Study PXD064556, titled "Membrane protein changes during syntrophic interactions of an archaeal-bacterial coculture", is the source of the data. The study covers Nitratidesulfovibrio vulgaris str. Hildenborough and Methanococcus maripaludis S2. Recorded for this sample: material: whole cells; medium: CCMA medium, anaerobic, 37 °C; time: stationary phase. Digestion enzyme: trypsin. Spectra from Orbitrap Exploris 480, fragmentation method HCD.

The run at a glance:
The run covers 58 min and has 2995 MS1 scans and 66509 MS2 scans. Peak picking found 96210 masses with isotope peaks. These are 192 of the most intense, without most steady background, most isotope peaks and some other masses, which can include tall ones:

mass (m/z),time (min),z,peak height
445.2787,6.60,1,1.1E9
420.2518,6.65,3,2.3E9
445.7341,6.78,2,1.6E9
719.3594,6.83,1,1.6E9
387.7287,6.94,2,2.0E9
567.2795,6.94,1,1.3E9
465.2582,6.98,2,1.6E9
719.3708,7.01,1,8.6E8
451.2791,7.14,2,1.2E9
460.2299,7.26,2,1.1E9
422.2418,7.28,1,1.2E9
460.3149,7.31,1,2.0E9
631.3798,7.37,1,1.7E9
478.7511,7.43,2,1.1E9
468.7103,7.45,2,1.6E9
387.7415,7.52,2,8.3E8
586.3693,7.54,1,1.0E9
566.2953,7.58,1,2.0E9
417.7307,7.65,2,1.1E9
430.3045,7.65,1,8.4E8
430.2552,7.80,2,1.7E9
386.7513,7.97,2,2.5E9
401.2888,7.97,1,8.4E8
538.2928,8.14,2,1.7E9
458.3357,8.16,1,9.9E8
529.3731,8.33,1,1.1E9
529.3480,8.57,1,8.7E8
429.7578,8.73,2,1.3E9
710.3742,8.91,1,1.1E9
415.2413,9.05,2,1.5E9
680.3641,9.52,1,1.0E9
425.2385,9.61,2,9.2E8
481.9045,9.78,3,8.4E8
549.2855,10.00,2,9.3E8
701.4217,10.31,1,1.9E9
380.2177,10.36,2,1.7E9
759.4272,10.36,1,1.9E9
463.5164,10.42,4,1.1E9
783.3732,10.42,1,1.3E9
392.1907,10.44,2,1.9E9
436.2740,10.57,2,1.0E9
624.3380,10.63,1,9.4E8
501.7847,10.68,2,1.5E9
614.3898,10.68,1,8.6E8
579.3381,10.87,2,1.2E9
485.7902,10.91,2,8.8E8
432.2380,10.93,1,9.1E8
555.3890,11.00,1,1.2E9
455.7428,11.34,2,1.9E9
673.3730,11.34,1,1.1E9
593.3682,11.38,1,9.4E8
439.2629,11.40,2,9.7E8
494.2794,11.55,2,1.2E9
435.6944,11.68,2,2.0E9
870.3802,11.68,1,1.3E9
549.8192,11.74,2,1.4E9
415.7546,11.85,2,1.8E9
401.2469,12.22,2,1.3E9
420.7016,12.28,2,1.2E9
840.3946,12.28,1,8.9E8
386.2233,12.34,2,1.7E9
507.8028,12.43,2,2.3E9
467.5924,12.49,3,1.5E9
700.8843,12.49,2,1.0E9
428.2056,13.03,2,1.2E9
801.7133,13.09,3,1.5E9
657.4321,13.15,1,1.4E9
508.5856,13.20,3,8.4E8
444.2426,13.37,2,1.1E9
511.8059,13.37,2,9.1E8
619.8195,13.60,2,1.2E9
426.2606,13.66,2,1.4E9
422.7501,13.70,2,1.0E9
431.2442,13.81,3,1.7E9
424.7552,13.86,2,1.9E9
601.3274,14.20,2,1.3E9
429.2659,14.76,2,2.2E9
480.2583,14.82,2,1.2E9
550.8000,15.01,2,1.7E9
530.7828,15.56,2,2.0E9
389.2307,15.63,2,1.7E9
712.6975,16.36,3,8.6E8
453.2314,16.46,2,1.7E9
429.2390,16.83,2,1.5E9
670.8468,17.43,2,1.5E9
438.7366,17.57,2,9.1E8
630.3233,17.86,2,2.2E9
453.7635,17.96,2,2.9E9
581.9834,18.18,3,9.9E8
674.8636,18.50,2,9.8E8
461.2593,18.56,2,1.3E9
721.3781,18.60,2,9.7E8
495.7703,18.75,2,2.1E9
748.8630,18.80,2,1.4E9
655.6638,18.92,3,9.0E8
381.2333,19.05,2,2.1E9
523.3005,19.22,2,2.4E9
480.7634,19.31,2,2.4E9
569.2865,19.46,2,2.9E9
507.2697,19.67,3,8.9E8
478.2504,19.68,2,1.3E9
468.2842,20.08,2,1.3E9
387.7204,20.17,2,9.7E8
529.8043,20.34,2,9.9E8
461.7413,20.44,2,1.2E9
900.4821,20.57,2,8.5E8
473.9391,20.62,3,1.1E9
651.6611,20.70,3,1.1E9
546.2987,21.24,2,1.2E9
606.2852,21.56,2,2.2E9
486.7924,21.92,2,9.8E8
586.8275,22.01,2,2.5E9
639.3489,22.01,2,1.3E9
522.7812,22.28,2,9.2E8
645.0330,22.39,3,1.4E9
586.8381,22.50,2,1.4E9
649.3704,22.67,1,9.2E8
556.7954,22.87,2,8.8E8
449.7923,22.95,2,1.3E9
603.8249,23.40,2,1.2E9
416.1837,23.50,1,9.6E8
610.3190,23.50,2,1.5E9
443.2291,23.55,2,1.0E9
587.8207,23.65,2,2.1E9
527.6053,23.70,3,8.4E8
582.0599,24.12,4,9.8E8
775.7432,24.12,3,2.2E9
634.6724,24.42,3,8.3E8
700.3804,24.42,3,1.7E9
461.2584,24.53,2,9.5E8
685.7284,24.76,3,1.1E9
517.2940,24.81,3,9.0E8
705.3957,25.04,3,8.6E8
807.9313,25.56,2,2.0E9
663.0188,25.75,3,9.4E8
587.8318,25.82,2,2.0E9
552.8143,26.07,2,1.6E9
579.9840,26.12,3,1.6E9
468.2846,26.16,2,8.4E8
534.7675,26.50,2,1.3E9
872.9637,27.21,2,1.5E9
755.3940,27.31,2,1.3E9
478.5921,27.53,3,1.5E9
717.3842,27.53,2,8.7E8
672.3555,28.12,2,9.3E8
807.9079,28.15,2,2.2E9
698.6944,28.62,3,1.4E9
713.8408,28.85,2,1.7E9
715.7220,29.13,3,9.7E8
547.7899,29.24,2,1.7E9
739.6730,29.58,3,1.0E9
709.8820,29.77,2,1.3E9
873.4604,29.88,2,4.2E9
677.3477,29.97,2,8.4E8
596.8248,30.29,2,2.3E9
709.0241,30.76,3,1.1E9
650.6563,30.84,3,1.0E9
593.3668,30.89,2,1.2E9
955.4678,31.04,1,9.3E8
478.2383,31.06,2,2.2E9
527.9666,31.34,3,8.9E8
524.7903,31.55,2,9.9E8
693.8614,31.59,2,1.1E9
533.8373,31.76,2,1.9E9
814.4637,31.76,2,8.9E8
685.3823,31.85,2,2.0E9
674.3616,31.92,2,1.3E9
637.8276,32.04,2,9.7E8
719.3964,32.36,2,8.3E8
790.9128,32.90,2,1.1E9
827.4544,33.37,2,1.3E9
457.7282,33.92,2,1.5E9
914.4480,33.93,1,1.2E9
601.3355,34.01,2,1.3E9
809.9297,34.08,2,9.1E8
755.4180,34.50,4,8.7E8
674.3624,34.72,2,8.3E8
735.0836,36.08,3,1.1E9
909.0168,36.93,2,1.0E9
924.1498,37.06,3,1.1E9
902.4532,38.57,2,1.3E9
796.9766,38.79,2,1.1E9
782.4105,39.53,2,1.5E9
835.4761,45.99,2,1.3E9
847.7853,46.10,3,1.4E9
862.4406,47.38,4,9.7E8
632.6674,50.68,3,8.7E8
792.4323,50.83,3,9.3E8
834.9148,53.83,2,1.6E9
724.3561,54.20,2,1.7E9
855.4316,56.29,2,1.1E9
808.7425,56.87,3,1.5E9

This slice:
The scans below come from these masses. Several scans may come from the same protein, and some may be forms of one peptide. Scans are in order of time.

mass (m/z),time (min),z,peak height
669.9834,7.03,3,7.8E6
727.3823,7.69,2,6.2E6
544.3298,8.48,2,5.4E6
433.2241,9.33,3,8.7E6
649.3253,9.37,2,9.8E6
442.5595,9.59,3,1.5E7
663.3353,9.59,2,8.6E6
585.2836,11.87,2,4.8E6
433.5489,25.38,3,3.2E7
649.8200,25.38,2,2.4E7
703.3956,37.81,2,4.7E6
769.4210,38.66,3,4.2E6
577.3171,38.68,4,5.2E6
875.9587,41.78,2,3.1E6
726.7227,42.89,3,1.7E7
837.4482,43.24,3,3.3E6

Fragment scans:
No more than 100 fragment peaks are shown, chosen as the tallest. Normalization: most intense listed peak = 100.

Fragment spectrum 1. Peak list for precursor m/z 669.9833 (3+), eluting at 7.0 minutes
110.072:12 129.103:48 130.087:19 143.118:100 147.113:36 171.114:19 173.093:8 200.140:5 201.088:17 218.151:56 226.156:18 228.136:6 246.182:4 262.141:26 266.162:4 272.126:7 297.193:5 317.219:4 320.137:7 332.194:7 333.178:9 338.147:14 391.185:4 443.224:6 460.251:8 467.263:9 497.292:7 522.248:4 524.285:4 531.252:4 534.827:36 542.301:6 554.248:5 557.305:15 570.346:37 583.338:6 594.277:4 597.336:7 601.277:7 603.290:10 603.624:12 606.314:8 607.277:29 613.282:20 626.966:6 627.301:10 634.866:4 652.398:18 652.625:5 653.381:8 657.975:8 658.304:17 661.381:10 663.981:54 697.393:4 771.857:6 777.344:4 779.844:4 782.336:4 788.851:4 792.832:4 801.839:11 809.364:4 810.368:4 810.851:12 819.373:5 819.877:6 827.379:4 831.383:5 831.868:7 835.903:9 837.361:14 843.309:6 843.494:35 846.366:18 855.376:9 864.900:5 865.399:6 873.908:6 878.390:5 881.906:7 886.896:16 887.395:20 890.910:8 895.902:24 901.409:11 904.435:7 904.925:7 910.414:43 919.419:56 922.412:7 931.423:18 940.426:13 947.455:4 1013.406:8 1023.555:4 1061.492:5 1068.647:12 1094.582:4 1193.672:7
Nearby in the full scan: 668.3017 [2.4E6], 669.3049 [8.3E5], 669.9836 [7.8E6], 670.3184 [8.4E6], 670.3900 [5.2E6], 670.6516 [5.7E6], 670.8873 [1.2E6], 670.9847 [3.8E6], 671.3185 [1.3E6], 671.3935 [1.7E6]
Top hit: unassigned
Some peaks fit a peptide that may have been co-isolated: AEAPKPAKTEAVK, charge 2, m/z 670.39; its peaks: y1 147.113, b2 201.088, y2 246.182, b3 272.126, y3 317.219, y8 843.494, y10 1068.647, b11 1094.582

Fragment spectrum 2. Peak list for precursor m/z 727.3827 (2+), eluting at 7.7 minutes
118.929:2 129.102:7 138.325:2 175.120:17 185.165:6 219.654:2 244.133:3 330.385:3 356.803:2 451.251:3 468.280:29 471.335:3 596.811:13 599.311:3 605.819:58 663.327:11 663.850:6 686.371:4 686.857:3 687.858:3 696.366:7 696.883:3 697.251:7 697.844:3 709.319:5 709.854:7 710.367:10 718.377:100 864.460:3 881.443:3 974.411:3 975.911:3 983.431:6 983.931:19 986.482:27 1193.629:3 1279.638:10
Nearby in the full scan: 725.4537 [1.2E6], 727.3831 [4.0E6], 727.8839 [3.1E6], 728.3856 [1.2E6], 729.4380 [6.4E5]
Top hit: KDSIELQGDHRR (prob. 90%)
What each peak is:
* 175.120 = y1
* 468.280 = y3
* 605.819 = y10^2
* 663.327 = y11^2
* 244.133 = b2
* 686.371 = b6
* 986.482 = b9
* 1279.638 = b11
* 451.251 = y3-NH3
* 864.460 = y7-NH3
* 596.811 = y10-H2O^2
* 718.377 = p-H2O^2

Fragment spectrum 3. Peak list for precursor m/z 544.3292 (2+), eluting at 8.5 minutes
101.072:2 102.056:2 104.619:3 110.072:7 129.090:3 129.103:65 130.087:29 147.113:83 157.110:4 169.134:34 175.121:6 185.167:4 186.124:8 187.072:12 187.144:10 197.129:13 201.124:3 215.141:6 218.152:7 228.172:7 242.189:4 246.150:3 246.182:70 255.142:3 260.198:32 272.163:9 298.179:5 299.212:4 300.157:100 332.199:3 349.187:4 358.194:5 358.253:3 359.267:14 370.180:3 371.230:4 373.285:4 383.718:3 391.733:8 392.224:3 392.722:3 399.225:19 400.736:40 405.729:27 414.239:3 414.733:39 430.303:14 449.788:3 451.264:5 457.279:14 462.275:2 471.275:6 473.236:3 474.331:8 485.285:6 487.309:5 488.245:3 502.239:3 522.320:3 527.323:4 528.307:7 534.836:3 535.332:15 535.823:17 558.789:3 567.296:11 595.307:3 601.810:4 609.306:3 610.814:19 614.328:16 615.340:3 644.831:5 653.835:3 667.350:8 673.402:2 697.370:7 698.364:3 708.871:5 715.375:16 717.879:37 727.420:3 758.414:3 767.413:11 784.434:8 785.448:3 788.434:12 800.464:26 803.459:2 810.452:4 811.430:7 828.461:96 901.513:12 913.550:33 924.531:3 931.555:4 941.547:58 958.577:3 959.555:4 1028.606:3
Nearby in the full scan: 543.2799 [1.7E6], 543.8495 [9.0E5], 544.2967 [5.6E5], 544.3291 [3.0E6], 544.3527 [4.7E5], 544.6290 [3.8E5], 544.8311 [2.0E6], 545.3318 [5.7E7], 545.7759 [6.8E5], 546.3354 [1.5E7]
Top hit: RKAEETLIK (prob. 99%)
What each peak is:
* 147.113 = y1
* 260.198 = y2
* 373.285 = y3
* 474.331 = y4
* 803.459 = y7
* 931.555 = y8
* 485.285 = b4
* 614.328 = b5
* 715.375 = b6
* 358.194 = b6^2
* 828.461 = b7
* 414.733 = b7^2
* 941.547 = b8
* 471.275 = b8^2
* 129.103 = y1-H2O
* 130.087 = y1-NH3
* 242.189 = y2-H2O
* 785.448 = y7-H2O
* 457.279 = y8-H2O^2
* 697.370 = b6-H2O
* 349.187 = b6-H2O^2
* 810.452 = b7-H2O
* 811.430 = b7-NH3
* 405.729 = b7-H2O^2
* 462.275 = b8-H2O^2
* 800.464 = a7
* 913.550 = a8
* 535.823 = p-NH3^2
* 187.144 = internal TL-CO
* 197.129 = internal TL-H2O
* 215.141 = internal TL
* 102.056 = imm. E

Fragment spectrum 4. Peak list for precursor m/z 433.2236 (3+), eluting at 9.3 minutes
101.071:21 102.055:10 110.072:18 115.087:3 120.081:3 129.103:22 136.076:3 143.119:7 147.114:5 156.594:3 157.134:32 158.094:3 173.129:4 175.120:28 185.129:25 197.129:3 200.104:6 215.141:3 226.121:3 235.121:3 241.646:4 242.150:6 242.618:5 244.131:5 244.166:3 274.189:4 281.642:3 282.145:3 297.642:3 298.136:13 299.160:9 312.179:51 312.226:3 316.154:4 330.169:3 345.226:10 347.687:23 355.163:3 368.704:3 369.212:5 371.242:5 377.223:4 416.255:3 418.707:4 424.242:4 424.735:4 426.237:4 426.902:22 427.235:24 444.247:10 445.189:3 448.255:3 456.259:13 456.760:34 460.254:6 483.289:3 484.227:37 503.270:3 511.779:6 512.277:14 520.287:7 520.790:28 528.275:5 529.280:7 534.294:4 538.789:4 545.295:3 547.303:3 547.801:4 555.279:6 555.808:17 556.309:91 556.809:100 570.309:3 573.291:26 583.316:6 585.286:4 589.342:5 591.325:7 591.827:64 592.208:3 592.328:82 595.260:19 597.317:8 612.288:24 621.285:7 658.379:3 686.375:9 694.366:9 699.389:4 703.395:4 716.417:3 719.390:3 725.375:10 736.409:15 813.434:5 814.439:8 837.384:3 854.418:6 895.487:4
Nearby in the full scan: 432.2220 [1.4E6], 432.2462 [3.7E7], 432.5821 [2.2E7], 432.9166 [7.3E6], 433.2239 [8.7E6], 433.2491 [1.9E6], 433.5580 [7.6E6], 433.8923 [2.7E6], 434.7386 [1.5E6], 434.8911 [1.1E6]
Relative to scan 2, the neutral mass is about 156.10 Da lighter. The peaks in common include that scan's b2, b6 and y1. Moved by the same mass, divided by the ion's charge: scan 2's y3 to 312.179 (y2 here), y11^2 to 585.286 (y10^2 here).
Top hit: KDSIELQGDHR (prob. 99%)
What each peak is:
* 175.120 = y1
* 312.179 = y2
* 156.594 = y2^2
* 484.227 = y4
* 242.618 = y4^2
* 612.288 = y5
* 725.375 = y6
* 854.418 = y7
* 585.286 = y10^2
* 244.131 = b2
* 444.247 = b4
* 573.291 = b5
* 686.375 = b6
* 814.439 = b7
* 158.094 = y1-NH3
* 595.260 = y5-NH3
* 297.642 = y5-H2O^2
* 298.136 = y5-NH3^2
* 837.384 = y7-NH3
* 418.707 = y7-H2O^2
* 226.121 = b2-H2O
* 426.237 = b4-H2O
* 555.279 = b5-H2O
* 416.255 = a4
* 545.295 = a5
* 658.379 = a6
* 316.154 = internal DSI
* 330.169 = internal SIE
* 101.071 = imm. Q
* 102.055 = imm. E
* 110.072 = imm. H

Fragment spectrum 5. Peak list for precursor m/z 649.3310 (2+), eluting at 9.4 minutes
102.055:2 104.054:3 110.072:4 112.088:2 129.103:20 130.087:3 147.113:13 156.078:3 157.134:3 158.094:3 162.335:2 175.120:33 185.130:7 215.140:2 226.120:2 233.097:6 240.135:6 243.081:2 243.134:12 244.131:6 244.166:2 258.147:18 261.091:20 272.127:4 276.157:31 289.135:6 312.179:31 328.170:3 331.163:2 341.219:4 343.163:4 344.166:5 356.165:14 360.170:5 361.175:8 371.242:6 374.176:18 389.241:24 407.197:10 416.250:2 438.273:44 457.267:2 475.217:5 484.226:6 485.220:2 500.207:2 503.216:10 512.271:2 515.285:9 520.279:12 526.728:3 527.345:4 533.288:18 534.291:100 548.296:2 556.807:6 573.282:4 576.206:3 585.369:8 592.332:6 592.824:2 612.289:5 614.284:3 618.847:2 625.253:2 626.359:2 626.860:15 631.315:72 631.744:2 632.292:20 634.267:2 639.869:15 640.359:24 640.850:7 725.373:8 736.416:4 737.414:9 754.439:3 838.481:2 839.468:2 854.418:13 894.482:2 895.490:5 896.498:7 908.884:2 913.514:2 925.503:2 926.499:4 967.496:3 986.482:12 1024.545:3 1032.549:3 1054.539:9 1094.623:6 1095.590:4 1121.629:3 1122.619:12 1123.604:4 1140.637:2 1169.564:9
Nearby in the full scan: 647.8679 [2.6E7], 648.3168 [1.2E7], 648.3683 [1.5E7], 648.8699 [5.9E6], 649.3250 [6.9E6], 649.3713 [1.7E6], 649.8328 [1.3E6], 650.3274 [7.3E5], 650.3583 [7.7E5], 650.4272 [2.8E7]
The same neutral mass as scan 4, in a different charge state and at about the same time. Shared peaks include that scan's b2, y1, y2, y4, y5, y6 and y7.
Top hit: KDSIELQGDHR (prob. 99%)
What each peak is:
* 175.120 = y1
* 312.179 = y2
* 484.226 = y4
* 612.289 = y5
* 725.373 = y6
* 854.418 = y7
* 967.496 = y8
* 1054.539 = y9
* 1169.564 = y10
* 244.131 = b2
* 331.163 = b3
* 986.482 = b9
* 158.094 = y1-NH3
* 226.120 = b2-H2O
* 102.055 = imm. E
* 110.072 = imm. H
* 112.088 = imm. R-NH3

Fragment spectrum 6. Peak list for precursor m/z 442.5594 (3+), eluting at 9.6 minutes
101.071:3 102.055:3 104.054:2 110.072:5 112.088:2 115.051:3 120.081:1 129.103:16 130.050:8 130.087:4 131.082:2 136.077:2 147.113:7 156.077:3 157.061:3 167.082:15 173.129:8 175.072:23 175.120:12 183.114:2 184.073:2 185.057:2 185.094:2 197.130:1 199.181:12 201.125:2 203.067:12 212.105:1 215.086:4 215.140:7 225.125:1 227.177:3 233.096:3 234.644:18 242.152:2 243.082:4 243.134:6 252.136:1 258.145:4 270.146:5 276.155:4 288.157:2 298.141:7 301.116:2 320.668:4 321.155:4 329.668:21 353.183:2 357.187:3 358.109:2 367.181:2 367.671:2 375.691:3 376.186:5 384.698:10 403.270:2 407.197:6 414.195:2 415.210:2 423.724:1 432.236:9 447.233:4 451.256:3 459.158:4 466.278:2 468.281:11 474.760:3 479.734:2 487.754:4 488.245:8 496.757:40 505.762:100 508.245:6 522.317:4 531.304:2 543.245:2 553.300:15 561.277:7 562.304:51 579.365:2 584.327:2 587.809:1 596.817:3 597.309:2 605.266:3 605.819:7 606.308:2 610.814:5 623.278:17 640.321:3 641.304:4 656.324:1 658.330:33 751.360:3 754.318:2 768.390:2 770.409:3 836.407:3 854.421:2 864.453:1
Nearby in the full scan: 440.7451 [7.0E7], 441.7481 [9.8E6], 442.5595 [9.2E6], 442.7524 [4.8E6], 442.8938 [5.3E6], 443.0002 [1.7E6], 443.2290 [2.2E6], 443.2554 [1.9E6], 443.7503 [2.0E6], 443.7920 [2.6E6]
Relative to scan 2, the neutral mass is about 128.09 Da lighter. Shared peaks include that scan's y1, y3 and y10^2.
Top hit: DSIELQGDHRR (prob. 99%)
What each peak is:
* 175.120 = y1
* 468.281 = y3
* 234.644 = y3^2
* 320.668 = y5^2
* 768.390 = y6
* 384.698 = y6^2
* 505.762 = y8^2
* 562.304 = y9^2
* 605.819 = y10^2
* 203.067 = b2
* 451.256 = y3-NH3
* 751.360 = y6-NH3
* 375.691 = y6-H2O^2
* 376.186 = y6-NH3^2
* 864.453 = y7-NH3
* 432.236 = y7-H2O^2
* 496.757 = y8-H2O^2
* 553.300 = y9-H2O^2
* 596.817 = y10-H2O^2
* 597.309 = y10-NH3^2
* 185.057 = b2-H2O
* 298.141 = b3-H2O
* 175.072 = a2
* 288.157 = a3
* 173.129 = internal SI-CO
* 183.114 = internal SI-H2O
* 201.125 = internal SI
* 215.140 = internal IE-CO
* 225.125 = internal IE-H2O
* 242.152 = internal LQ
* 243.134 = internal IE
* 301.116 = internal QGD
* 101.071 = imm. Q
* 102.055 = imm. E
* 110.072 = imm. H
* 112.088 = imm. R-NH3

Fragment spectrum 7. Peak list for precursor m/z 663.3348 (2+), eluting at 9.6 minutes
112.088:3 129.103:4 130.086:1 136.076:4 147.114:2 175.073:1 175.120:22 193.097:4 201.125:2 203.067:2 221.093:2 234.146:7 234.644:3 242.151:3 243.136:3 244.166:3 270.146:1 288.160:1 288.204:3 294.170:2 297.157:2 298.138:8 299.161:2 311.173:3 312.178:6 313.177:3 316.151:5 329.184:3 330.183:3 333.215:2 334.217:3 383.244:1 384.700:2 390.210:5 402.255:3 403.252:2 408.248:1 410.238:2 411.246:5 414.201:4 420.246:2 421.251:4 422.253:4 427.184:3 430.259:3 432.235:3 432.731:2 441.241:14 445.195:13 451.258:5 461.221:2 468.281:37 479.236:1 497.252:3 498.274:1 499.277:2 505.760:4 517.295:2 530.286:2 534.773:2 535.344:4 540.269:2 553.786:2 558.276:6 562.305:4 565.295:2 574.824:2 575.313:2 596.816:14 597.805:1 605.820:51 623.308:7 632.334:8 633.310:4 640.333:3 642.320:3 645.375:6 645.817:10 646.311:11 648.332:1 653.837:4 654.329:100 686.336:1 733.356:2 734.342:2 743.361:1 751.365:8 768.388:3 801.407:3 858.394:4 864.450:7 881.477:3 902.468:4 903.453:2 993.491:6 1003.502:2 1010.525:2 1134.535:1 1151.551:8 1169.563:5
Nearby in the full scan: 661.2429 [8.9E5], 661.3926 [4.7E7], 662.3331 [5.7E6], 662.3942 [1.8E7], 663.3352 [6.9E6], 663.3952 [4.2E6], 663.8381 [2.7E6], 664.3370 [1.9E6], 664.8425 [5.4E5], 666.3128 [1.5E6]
The same neutral mass as scan 6, in a different charge state and at about the same time. Recurring here: that scan's b2, y1, y3, y6, y6^2, y8^2, y9^2 and y10^2.
Top hit: DSIELQGDHRR (prob. 99%)
What each peak is:
* 175.120 = y1
* 468.281 = y3
* 640.333 = y5
* 768.388 = y6
* 384.700 = y6^2
* 881.477 = y7
* 441.241 = y7^2
* 1010.525 = y8
* 505.760 = y8^2
* 562.305 = y9^2
* 605.820 = y10^2
* 203.067 = b2
* 316.151 = b3
* 445.195 = b4
* 558.276 = b5
* 686.336 = b6
* 743.361 = b7
* 858.394 = b8
* 1151.551 = b10
* 451.258 = y3-NH3
* 565.295 = y4-H2O
* 623.308 = y5-NH3
* 751.365 = y6-NH3
* 864.450 = y7-NH3
* 432.235 = y7-H2O^2
* 432.731 = y7-NH3^2
* 993.491 = y8-NH3
* 497.252 = y8-NH3^2
* 553.786 = y9-NH3^2
* 596.816 = y10-H2O^2
* 298.138 = b3-H2O
* 427.184 = b4-H2O
* 540.269 = b5-H2O
* 1134.535 = b10-NH3
* 175.073 = a2
* 288.160 = a3
* 530.286 = a5
* 654.329 = p-H2O^2
* 201.125 = internal SI
* 242.151 = internal LQ
* 243.136 = internal IE
* 294.170 = internal HR
* 414.201 = internal LQGD
* 112.088 = imm. R-NH3

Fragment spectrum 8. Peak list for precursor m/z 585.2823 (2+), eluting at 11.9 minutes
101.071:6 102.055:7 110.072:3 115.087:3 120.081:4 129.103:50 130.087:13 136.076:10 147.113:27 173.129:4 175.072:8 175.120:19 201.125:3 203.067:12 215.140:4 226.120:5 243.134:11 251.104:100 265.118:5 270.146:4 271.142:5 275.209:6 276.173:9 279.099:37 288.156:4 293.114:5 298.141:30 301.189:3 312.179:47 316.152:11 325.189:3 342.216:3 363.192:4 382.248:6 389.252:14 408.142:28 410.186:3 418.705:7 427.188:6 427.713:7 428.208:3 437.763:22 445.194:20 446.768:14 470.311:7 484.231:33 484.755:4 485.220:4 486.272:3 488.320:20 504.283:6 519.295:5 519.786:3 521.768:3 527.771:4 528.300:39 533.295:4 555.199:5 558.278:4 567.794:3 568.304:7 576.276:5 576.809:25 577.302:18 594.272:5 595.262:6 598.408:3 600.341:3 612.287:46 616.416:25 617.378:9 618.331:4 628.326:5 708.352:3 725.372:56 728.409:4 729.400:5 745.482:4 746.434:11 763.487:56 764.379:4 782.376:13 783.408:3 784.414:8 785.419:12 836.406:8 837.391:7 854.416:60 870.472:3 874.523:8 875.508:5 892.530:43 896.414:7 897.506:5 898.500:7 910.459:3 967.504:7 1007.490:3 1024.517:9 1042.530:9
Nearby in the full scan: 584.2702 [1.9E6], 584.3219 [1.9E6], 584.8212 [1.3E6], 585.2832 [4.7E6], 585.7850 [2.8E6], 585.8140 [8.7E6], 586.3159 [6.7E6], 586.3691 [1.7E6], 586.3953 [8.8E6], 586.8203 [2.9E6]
Against scan 5, this peptide measures about 128.10 Da lighter. The peaks in common include that scan's y1, y2, y4, y5, y6, y7 and y8. Shifted by that mass: that scan's b3 to 203.067 (b2 here).
Top hit: DSIELQGDHR (prob. 99%)
What each peak is:
* 175.120 = y1
* 312.179 = y2
* 484.231 = y4
* 612.287 = y5
* 725.372 = y6
* 363.192 = y6^2
* 854.416 = y7
* 427.713 = y7^2
* 967.504 = y8
* 527.771 = y9^2
* 203.067 = b2
* 316.152 = b3
* 445.194 = b4
* 558.278 = b5
* 594.272 = y5-H2O
* 595.262 = y5-NH3
* 708.352 = y6-NH3
* 836.406 = y7-H2O
* 837.391 = y7-NH3
* 418.705 = y7-H2O^2
* 298.141 = b3-H2O
* 427.188 = b4-H2O
* 175.072 = a2
* 288.156 = a3
* 576.276 = p-H2O^2
* 101.071 = imm. Q
* 102.055 = imm. E
* 110.072 = imm. H

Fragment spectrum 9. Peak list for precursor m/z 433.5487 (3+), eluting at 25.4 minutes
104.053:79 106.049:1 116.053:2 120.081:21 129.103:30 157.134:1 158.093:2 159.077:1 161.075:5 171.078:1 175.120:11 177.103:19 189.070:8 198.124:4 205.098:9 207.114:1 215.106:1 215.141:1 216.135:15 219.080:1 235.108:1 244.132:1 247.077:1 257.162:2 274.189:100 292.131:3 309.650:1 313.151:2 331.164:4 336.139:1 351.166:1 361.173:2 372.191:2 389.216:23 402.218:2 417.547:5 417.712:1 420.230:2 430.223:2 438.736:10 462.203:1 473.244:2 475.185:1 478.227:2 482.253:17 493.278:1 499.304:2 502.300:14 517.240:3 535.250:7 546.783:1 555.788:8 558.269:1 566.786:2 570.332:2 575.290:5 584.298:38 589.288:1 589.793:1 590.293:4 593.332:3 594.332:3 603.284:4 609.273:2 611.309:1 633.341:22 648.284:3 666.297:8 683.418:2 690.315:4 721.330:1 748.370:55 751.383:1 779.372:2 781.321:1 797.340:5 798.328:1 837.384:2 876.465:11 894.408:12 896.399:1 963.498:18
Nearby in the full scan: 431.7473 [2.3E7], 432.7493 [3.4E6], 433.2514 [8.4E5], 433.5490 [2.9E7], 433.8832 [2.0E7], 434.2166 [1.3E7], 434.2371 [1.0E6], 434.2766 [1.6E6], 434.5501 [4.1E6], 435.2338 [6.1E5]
Top hit: MGFSKDMIDVR (prob. 99%)
What each peak is:
* 175.120 = y1
* 274.189 = y2
* 389.216 = y3
* 502.300 = y4
* 633.341 = y5
* 748.370 = y6
* 876.465 = y7
* 438.736 = y7^2
* 963.498 = y8
* 482.253 = y8^2
* 555.788 = y9^2
* 584.298 = y10^2
* 189.070 = b2
* 336.139 = b3
* 666.297 = b6
* 797.340 = b7
* 158.093 = y1-NH3
* 257.162 = y2-NH3
* 372.191 = y3-NH3
* 430.223 = y7-NH3^2
* 473.244 = y8-H2O^2
* 546.783 = y9-H2O^2
* 575.290 = y10-H2O^2
* 648.284 = b6-H2O
* 161.075 = a2
* 177.103 = internal GF-CO
* 198.124 = internal SK-H2O
* 205.098 = internal GF
* 207.114 = internal FS-CO
* 215.106 = internal DV
* 216.135 = internal SK
* 219.080 = internal DM-CO
* 235.108 = internal FS
* 244.132 = internal KD
* 247.077 = internal DM
* 292.131 = internal GFS
* 313.151 = internal SKD-H2O
* 331.164 = internal SKD
* 462.203 = internal SKDM
* 475.185 = internal DMID
* 104.053 = imm. M
* 120.081 = imm. F

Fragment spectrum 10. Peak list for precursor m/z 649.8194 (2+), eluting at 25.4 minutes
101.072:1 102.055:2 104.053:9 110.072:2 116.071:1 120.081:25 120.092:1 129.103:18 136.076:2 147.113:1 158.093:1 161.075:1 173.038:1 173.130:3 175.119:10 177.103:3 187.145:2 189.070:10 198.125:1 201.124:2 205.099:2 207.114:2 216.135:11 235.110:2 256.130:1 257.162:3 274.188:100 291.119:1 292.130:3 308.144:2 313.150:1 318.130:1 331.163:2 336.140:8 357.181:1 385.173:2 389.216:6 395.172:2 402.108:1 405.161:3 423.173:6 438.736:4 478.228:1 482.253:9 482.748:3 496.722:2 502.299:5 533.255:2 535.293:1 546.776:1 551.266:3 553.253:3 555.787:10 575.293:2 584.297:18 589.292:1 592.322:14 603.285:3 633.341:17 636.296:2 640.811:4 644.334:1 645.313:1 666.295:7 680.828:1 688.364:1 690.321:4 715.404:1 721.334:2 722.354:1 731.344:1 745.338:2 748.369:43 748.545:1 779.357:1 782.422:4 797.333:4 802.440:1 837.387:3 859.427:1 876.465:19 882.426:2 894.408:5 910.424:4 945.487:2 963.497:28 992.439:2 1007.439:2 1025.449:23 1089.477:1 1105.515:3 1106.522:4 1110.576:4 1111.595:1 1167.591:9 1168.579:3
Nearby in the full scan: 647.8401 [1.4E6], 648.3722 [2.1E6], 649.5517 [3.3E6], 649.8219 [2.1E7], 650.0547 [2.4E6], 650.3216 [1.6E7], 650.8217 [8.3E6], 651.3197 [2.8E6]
Same neutral mass as scan 9, at another charge and at about the same time. Recurring here: that scan's y5, y6, y7, y7^2, y8, y8^2, y9^2 and y10^2.
Top hit: MGFSKDMIDVR (prob. 99%)
What each peak is:
* 175.119 = y1
* 274.188 = y2
* 389.216 = y3
* 502.299 = y4
* 633.341 = y5
* 748.369 = y6
* 876.465 = y7
* 438.736 = y7^2
* 963.497 = y8
* 482.253 = y8^2
* 555.787 = y9^2
* 1167.591 = y10
* 584.297 = y10^2
* 189.070 = b2
* 336.140 = b3
* 423.173 = b4
* 551.266 = b5
* 666.295 = b6
* 797.333 = b7
* 910.424 = b8
* 1025.449 = b9
* 158.093 = y1-NH3
* 257.162 = y2-NH3
* 731.344 = y6-NH3
* 945.487 = y8-H2O
* 546.776 = y9-H2O^2
* 575.293 = y10-H2O^2
* 318.130 = b3-H2O
* 405.161 = b4-H2O
* 533.255 = b5-H2O
* 1007.439 = b9-H2O
* 161.075 = a2
* 308.144 = a3
* 882.426 = a8
* 640.811 = p-H2O^2
* 177.103 = internal GF-CO
* 198.125 = internal SK-H2O
* 205.099 = internal GF
* 207.114 = internal FS-CO
* 216.135 = internal SK
* 235.110 = internal FS
* 292.130 = internal GFS
* 313.150 = internal SKD-H2O
* 331.163 = internal SKD
* 478.228 = internal FSKD
* 104.053 = imm. M
* 120.081 = imm. F

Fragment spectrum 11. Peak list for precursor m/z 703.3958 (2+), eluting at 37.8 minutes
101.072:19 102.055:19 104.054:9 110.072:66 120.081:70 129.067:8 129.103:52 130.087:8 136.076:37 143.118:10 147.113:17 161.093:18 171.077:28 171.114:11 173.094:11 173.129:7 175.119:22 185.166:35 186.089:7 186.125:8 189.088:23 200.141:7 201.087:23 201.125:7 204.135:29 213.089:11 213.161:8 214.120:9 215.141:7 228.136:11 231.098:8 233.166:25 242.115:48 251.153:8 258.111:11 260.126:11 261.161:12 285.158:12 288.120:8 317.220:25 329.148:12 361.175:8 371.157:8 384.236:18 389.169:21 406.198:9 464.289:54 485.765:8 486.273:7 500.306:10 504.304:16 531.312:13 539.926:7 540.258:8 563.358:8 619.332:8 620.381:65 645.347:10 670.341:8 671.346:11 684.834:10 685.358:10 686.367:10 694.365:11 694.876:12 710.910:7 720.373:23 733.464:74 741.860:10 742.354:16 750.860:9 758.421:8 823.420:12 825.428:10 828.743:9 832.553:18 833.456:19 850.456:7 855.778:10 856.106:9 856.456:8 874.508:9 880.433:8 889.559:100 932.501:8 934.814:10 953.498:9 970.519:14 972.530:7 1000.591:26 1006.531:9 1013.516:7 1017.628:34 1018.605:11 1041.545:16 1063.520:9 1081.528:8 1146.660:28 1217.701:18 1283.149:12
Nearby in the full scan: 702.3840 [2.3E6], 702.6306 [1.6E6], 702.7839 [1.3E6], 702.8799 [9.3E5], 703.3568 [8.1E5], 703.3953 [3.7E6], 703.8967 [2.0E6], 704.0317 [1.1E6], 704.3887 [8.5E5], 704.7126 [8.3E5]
Top hit: TSAEQGVIGVFLGK (prob. 99%)
What each peak is:
* 147.113 = y1
* 204.135 = y2
* 317.220 = y3
* 464.289 = y4
* 563.358 = y5
* 620.381 = y6
* 733.464 = y7
* 889.559 = y9
* 1146.660 = y11
* 1217.701 = y12
* 189.088 = b2
* 260.126 = b3
* 389.169 = b4
* 129.103 = y1-H2O
* 130.087 = y1-NH3
* 186.125 = y2-H2O
* 1000.591 = y10-NH3
* 171.077 = b2-H2O
* 242.115 = b3-H2O
* 371.157 = b4-H2O
* 161.093 = a2
* 361.175 = a4
* 694.876 = p-NH3^2
* 143.118 = internal IG-CO
* 171.114 = internal IG
* 173.094 = internal AE-CO
* 185.166 = internal VI-CO
* 186.089 = internal QG
* 201.087 = internal AE
* 213.161 = internal VI
* 233.166 = internal FL-CO
* 258.111 = internal EQ
* 261.161 = internal FL
* 285.158 = internal QGV
* 288.120 = internal SAE
* 329.148 = internal AEQ
* 101.072 = imm. Q
* 102.055 = imm. E
* 120.081 = imm. F

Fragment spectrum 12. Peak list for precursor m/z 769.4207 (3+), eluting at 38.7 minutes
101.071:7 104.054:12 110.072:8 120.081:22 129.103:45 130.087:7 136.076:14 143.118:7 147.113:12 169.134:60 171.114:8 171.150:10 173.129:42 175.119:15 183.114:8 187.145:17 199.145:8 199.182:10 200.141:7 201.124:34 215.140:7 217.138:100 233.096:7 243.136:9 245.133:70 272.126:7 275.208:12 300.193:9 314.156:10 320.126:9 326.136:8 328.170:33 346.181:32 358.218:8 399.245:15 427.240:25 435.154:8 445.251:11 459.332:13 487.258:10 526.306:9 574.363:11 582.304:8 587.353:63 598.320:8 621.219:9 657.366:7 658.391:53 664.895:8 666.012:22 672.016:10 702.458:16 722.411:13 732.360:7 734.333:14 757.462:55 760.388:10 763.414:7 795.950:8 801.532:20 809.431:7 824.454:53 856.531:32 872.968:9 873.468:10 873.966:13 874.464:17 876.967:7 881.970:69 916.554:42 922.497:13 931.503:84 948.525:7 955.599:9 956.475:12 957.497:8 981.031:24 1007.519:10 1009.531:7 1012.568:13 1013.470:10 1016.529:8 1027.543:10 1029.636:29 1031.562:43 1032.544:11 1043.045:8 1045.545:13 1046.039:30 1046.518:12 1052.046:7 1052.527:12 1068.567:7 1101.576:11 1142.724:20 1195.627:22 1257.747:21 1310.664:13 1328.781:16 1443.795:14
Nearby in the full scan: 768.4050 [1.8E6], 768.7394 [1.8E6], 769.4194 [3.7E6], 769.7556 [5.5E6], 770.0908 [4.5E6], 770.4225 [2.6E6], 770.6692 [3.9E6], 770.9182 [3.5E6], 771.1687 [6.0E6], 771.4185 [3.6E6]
Top hit: LMTVVDGFDADLIDVKDLAKK (prob. 99%)
What each peak is:
* 147.113 = y1
* 275.208 = y2
* 459.332 = y4
* 574.363 = y5
* 702.458 = y6
* 801.532 = y7
* 916.554 = y8
* 1029.636 = y9
* 1142.724 = y10
* 1257.747 = y11
* 1328.781 = y12
* 664.895 = y12^2
* 1443.795 = y13
* 722.411 = y13^2
* 795.950 = y14^2
* 824.454 = y15^2
* 881.970 = y16^2
* 931.503 = y17^2
* 981.031 = y18^2
* 1031.562 = y19^2
* 245.133 = b2
* 346.181 = b3
* 445.251 = b4
* 1016.529 = b19^2
* 129.103 = y1-H2O
* 130.087 = y1-NH3
* 872.968 = y16-H2O^2
* 873.468 = y16-NH3^2
* 922.497 = y17-H2O^2
* 328.170 = b3-H2O
* 427.240 = b4-H2O
* 526.306 = b5-H2O
* 1007.519 = b19-H2O^2
* 217.138 = a2
* 763.414 = p-H2O^3
* 171.150 = internal VV-CO
* 173.129 = internal TV-CO
* 183.114 = internal TV-H2O
* 199.145 = internal VV
* 200.141 = internal AK
* 201.124 = internal TV
* 233.096 = internal MT
* 272.126 = internal VDG
* 300.193 = internal TVV
* 320.126 = internal DGF
* 435.154 = internal DGFD
* 104.054 = imm. M
* 120.081 = imm. F
* 873.966 = y16-NH3^2 iso1
* 874.464 = y16-NH3^2 iso2

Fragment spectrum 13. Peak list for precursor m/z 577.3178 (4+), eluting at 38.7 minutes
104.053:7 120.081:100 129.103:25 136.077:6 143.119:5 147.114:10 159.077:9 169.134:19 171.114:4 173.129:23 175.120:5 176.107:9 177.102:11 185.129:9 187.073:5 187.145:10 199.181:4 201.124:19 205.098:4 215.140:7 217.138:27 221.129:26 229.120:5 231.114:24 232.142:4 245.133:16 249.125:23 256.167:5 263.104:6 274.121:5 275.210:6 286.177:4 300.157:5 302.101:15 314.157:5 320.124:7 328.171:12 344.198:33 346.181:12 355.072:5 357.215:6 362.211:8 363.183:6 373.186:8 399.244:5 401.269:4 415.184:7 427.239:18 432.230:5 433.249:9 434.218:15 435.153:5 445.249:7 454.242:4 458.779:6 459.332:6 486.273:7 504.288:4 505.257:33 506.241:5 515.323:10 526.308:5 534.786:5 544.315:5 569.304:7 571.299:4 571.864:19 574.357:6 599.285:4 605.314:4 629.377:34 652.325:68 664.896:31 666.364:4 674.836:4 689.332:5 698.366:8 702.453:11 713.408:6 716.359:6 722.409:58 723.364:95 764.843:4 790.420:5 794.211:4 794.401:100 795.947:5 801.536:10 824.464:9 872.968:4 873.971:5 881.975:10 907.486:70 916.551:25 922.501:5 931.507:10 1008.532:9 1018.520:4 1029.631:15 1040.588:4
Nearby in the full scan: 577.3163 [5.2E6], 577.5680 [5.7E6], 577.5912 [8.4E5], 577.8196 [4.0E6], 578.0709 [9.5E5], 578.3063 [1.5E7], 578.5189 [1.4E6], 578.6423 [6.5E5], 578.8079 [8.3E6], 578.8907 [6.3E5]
The same neutral mass as scan 12, in a different charge state and at about the same time. The peaks in common include that scan's y8, y9, y12^2, y13^2, y14^2, y15^2, y16^2 and y17^2.
Top hit: LMTVVDGFDADLIDVKDLAKK (prob. 99%)
What each peak is:
* 147.114 = y1
* 275.210 = y2
* 459.332 = y4
* 574.357 = y5
* 702.453 = y6
* 401.269 = y7^2
* 916.551 = y8
* 458.779 = y8^2
* 1029.631 = y9
* 515.323 = y9^2
* 571.864 = y10^2
* 629.377 = y11^2
* 664.896 = y12^2
* 722.409 = y13^2
* 795.947 = y14^2
* 824.464 = y15^2
* 881.975 = y16^2
* 931.507 = y17^2
* 245.133 = b2
* 346.181 = b3
* 445.249 = b4
* 544.315 = b5
* 716.359 = b7
* 129.103 = y1-H2O
* 713.408 = y13-H2O^2
* 872.968 = y16-H2O^2
* 922.501 = y17-H2O^2
* 328.171 = b3-H2O
* 427.239 = b4-H2O
* 526.308 = b5-H2O
* 698.366 = b7-H2O
* 217.138 = a2
* 300.157 = internal ADL
* 302.101 = internal DAD
* 320.124 = internal DGF
* 357.215 = internal KDL
* 415.184 = internal DADL
* 435.153 = internal DGFD
* 104.053 = imm. M
* 120.081 = imm. F
Likely co-fragmented peptide: FTLAAFAAMGR, charge 2, m/z 578.30; its peaks: y1 175.120, y2 232.142, b2 249.125, b3 362.211, y3 363.183, b4 433.249, y4 434.218, b5 504.288, y5 505.257, y6 652.325, y7 723.364, y8 794.401, y9 907.486, y10 1008.532

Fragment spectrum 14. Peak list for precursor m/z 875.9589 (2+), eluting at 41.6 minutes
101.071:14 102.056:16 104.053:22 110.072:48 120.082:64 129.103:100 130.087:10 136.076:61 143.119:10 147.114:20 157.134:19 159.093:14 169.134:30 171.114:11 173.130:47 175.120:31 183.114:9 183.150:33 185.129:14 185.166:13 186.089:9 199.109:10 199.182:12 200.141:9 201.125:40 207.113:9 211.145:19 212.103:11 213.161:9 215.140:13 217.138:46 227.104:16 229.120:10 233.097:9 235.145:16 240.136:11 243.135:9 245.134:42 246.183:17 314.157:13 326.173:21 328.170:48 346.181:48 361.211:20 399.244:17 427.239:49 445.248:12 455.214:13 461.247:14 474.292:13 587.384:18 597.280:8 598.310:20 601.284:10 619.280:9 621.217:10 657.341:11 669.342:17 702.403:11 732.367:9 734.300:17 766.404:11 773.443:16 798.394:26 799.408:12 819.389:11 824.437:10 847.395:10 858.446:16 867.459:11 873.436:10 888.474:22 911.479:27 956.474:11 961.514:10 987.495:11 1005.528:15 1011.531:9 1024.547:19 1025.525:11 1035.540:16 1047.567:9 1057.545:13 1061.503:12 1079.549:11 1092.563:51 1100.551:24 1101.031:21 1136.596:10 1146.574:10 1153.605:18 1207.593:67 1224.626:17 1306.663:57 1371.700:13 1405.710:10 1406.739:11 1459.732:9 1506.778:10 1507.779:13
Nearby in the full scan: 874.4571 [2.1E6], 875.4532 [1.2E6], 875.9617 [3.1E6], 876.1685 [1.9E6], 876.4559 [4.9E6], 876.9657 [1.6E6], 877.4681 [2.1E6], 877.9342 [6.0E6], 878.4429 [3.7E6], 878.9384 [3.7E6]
Compared with scan 12, this peptide measures about 555.34 Da lighter. Shared peaks include that scan's b2, b3, b4 and y1. Moved by the same mass: scan 12's y8 to 361.211 (y3 here), y9 to 474.292 (y4 here), y10 to 587.384 (y5 here), y11 to 702.403 (y6 here), y12 to 773.443 (y7 here).
Top hit: LMTVVDGFDADLIDVK (prob. 99%)
What each peak is:
* 147.114 = y1
* 246.183 = y2
* 361.211 = y3
* 474.292 = y4
* 587.384 = y5
* 702.403 = y6
* 773.443 = y7
* 888.474 = y8
* 1035.540 = y9
* 1092.563 = y10
* 1207.593 = y11
* 1306.663 = y12
* 1506.778 = y14
* 245.134 = b2
* 346.181 = b3
* 445.248 = b4
* 129.103 = y1-H2O
* 130.087 = y1-NH3
* 328.170 = b3-H2O
* 427.239 = b4-H2O
* 217.138 = a2
* 104.053 = imm. M
* 120.082 = imm. F
* 1507.779 = y14 iso1

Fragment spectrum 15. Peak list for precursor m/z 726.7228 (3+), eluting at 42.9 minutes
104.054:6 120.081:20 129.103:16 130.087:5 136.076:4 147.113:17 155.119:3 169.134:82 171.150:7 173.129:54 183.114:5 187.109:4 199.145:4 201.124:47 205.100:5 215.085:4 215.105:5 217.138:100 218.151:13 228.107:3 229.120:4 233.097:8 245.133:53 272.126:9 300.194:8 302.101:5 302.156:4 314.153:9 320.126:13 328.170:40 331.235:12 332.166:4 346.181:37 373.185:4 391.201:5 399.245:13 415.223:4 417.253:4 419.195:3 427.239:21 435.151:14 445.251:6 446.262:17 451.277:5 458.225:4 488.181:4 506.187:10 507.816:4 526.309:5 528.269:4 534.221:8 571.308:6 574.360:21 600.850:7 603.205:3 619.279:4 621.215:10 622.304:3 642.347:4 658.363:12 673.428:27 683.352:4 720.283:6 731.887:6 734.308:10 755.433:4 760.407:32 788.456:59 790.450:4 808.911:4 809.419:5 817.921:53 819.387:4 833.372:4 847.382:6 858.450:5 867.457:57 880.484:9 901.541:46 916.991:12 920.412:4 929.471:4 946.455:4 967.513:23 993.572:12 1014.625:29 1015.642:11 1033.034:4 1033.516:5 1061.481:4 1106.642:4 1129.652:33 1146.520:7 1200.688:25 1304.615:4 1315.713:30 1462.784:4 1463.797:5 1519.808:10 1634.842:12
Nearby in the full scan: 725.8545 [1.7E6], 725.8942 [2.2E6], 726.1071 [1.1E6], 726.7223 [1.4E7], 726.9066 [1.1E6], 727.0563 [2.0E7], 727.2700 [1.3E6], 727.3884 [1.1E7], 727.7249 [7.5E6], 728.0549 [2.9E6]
Relative to scan 12, this peptide measures about 128.09 Da lighter. Shared peaks include that scan's b2, b3, b4 and y1. Shifted by that mass: scan 12's y4 to 331.235 (y3 here), y5 to 446.262 (y4 here), y6 to 574.360 (y5 here), y7 to 673.428 (y6 here), y8 to 788.456 (y7 here).
Top hit: LMTVVDGFDADLIDVKDLAK (prob. 99%)
What each peak is:
* 147.113 = y1
* 218.151 = y2
* 331.235 = y3
* 446.262 = y4
* 574.360 = y5
* 673.428 = y6
* 788.456 = y7
* 901.541 = y8
* 451.277 = y8^2
* 1014.625 = y9
* 507.816 = y9^2
* 1129.652 = y10
* 1200.688 = y11
* 600.850 = y11^2
* 1315.713 = y12
* 658.363 = y12^2
* 1462.784 = y13
* 1519.808 = y14
* 760.407 = y14^2
* 1634.842 = y15
* 817.921 = y15^2
* 867.457 = y16^2
* 916.991 = y17^2
* 967.513 = y18^2
* 1033.034 = y19^2
* 245.133 = b2
* 346.181 = b3
* 445.251 = b4
* 129.103 = y1-H2O
* 130.087 = y1-NH3
* 201.124 = y2-NH3
* 808.911 = y15-H2O^2
* 858.450 = y16-H2O^2
* 328.170 = b3-H2O
* 427.239 = b4-H2O
* 526.309 = b5-H2O
* 1146.520 = b11-H2O
* 217.138 = a2
* 417.253 = a4
* 171.150 = internal VV-CO
* 187.109 = internal VD-CO
* 199.145 = internal VV
* 205.100 = internal GF
* 215.085 = internal MT-H2O
* 215.105 = internal VD
* 229.120 = internal DL
* 233.097 = internal MT
* 272.126 = internal VDG
* 300.194 = internal TVV
* 302.101 = internal DAD
* 314.153 = internal MTV-H2O
* 320.126 = internal DGF
* 332.166 = internal MTV
* 415.223 = internal TVVD
* 419.195 = internal VDGF
* 435.151 = internal DGFD
* 458.225 = internal DVKD
* 104.054 = imm. M
* 120.081 = imm. F
* 809.419 = y15-H2O^2 iso1
* 1463.797 = y13 iso1

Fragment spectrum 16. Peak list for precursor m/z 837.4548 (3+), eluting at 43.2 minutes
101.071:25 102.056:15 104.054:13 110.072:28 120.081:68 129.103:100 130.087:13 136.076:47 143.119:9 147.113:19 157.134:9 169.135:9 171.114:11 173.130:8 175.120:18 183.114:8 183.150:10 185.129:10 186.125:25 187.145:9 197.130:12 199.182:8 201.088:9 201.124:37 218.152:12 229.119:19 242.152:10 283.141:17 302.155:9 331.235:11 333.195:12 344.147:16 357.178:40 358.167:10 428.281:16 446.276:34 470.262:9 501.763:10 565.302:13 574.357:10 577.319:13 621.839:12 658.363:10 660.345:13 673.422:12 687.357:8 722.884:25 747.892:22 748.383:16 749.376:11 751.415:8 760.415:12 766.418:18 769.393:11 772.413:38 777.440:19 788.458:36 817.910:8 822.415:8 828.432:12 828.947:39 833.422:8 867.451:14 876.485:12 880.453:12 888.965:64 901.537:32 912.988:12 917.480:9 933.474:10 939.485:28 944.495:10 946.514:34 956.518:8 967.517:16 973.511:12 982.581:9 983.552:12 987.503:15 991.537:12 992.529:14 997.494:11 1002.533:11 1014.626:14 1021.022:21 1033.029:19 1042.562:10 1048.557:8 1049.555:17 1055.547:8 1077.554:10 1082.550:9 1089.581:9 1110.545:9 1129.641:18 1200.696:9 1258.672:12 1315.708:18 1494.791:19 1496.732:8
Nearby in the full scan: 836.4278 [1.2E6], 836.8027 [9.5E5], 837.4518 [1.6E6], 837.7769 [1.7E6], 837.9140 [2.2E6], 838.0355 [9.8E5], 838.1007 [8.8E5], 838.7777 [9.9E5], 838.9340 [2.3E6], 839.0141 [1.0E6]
Relative to scan 15, the neutral mass is about 332.20 Da heavier. Shared peaks include scan 15's y10, y11, y12, y12^2, y14^2, y15^2, y16^2 and y18^2. Shifted by that mass: scan 15's b2 to 577.319 (b5 here), b4 to 777.440 (b7 here).
Top hit: FGKLMTVVDGFDADLIDVKDLAK (prob. 99%)
What each peak is:
* 147.113 = y1
* 218.152 = y2
* 331.235 = y3
* 574.357 = y5
* 673.422 = y6
* 788.458 = y7
* 901.537 = y8
* 1014.626 = y9
* 1129.641 = y10
* 1200.696 = y11
* 1315.708 = y12
* 658.363 = y12^2
* 760.415 = y14^2
* 817.910 = y15^2
* 867.451 = y16^2
* 967.517 = y18^2
* 1089.581 = y20^2
* 333.195 = b3
* 446.276 = b4
* 577.319 = b5
* 777.440 = b7
* 876.485 = b8
* 991.537 = b9
* 1048.557 = b10
* 1496.732 = b14
* 1033.029 = b19^2
* 129.103 = y1-H2O
* 130.087 = y1-NH3
* 201.124 = y2-NH3
* 722.884 = y13-H2O^2
* 751.415 = y14-H2O^2
* 660.345 = b6-H2O
* 973.511 = b9-H2O
* 104.054 = imm. M
* 120.081 = imm. F

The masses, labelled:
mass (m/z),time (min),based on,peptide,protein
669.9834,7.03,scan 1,not assigned,-
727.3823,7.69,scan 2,KDSIELQGDHRR,MMP1406
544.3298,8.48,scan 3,RKAEETLIK,MMP1406
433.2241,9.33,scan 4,KDSIELQGDHR,MMP1406
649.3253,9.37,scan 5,KDSIELQGDHR,MMP1406
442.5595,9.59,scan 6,DSIELQGDHRR,MMP1406
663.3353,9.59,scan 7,DSIELQGDHRR,MMP1406
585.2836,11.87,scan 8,DSIELQGDHR,MMP1406
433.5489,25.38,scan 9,MGFSKDMIDVR,MMP1406
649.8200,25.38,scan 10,MGFSKDMIDVR,MMP1406
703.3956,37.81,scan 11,TSAEQGVIGVFLGK,NAD-dependent epimerase/dehydratase family protein (Q72EM3)
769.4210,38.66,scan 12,LMTVVDGFDADLIDVKDLAKK,MMP1406
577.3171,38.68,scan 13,LMTVVDGFDADLIDVKDLAKK,MMP1406
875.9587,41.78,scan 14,LMTVVDGFDADLIDVK,MMP1406
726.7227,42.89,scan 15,LMTVVDGFDADLIDVKDLAK,MMP1406
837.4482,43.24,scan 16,FGKLMTVVDGFDADLIDVKDLAK,MMP1406

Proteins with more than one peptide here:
- Scans 2, 3, 4, 5, 6, 7, 8, 9, 10, 12, 13, 14, 15 and 16: 10 peptides of Protein translation factor SUI1 homolog (MMP1406, Q6LXE5, Methanococcus maripaludis). These scans cover residues 36-59 and 72-102 of its 102 residues.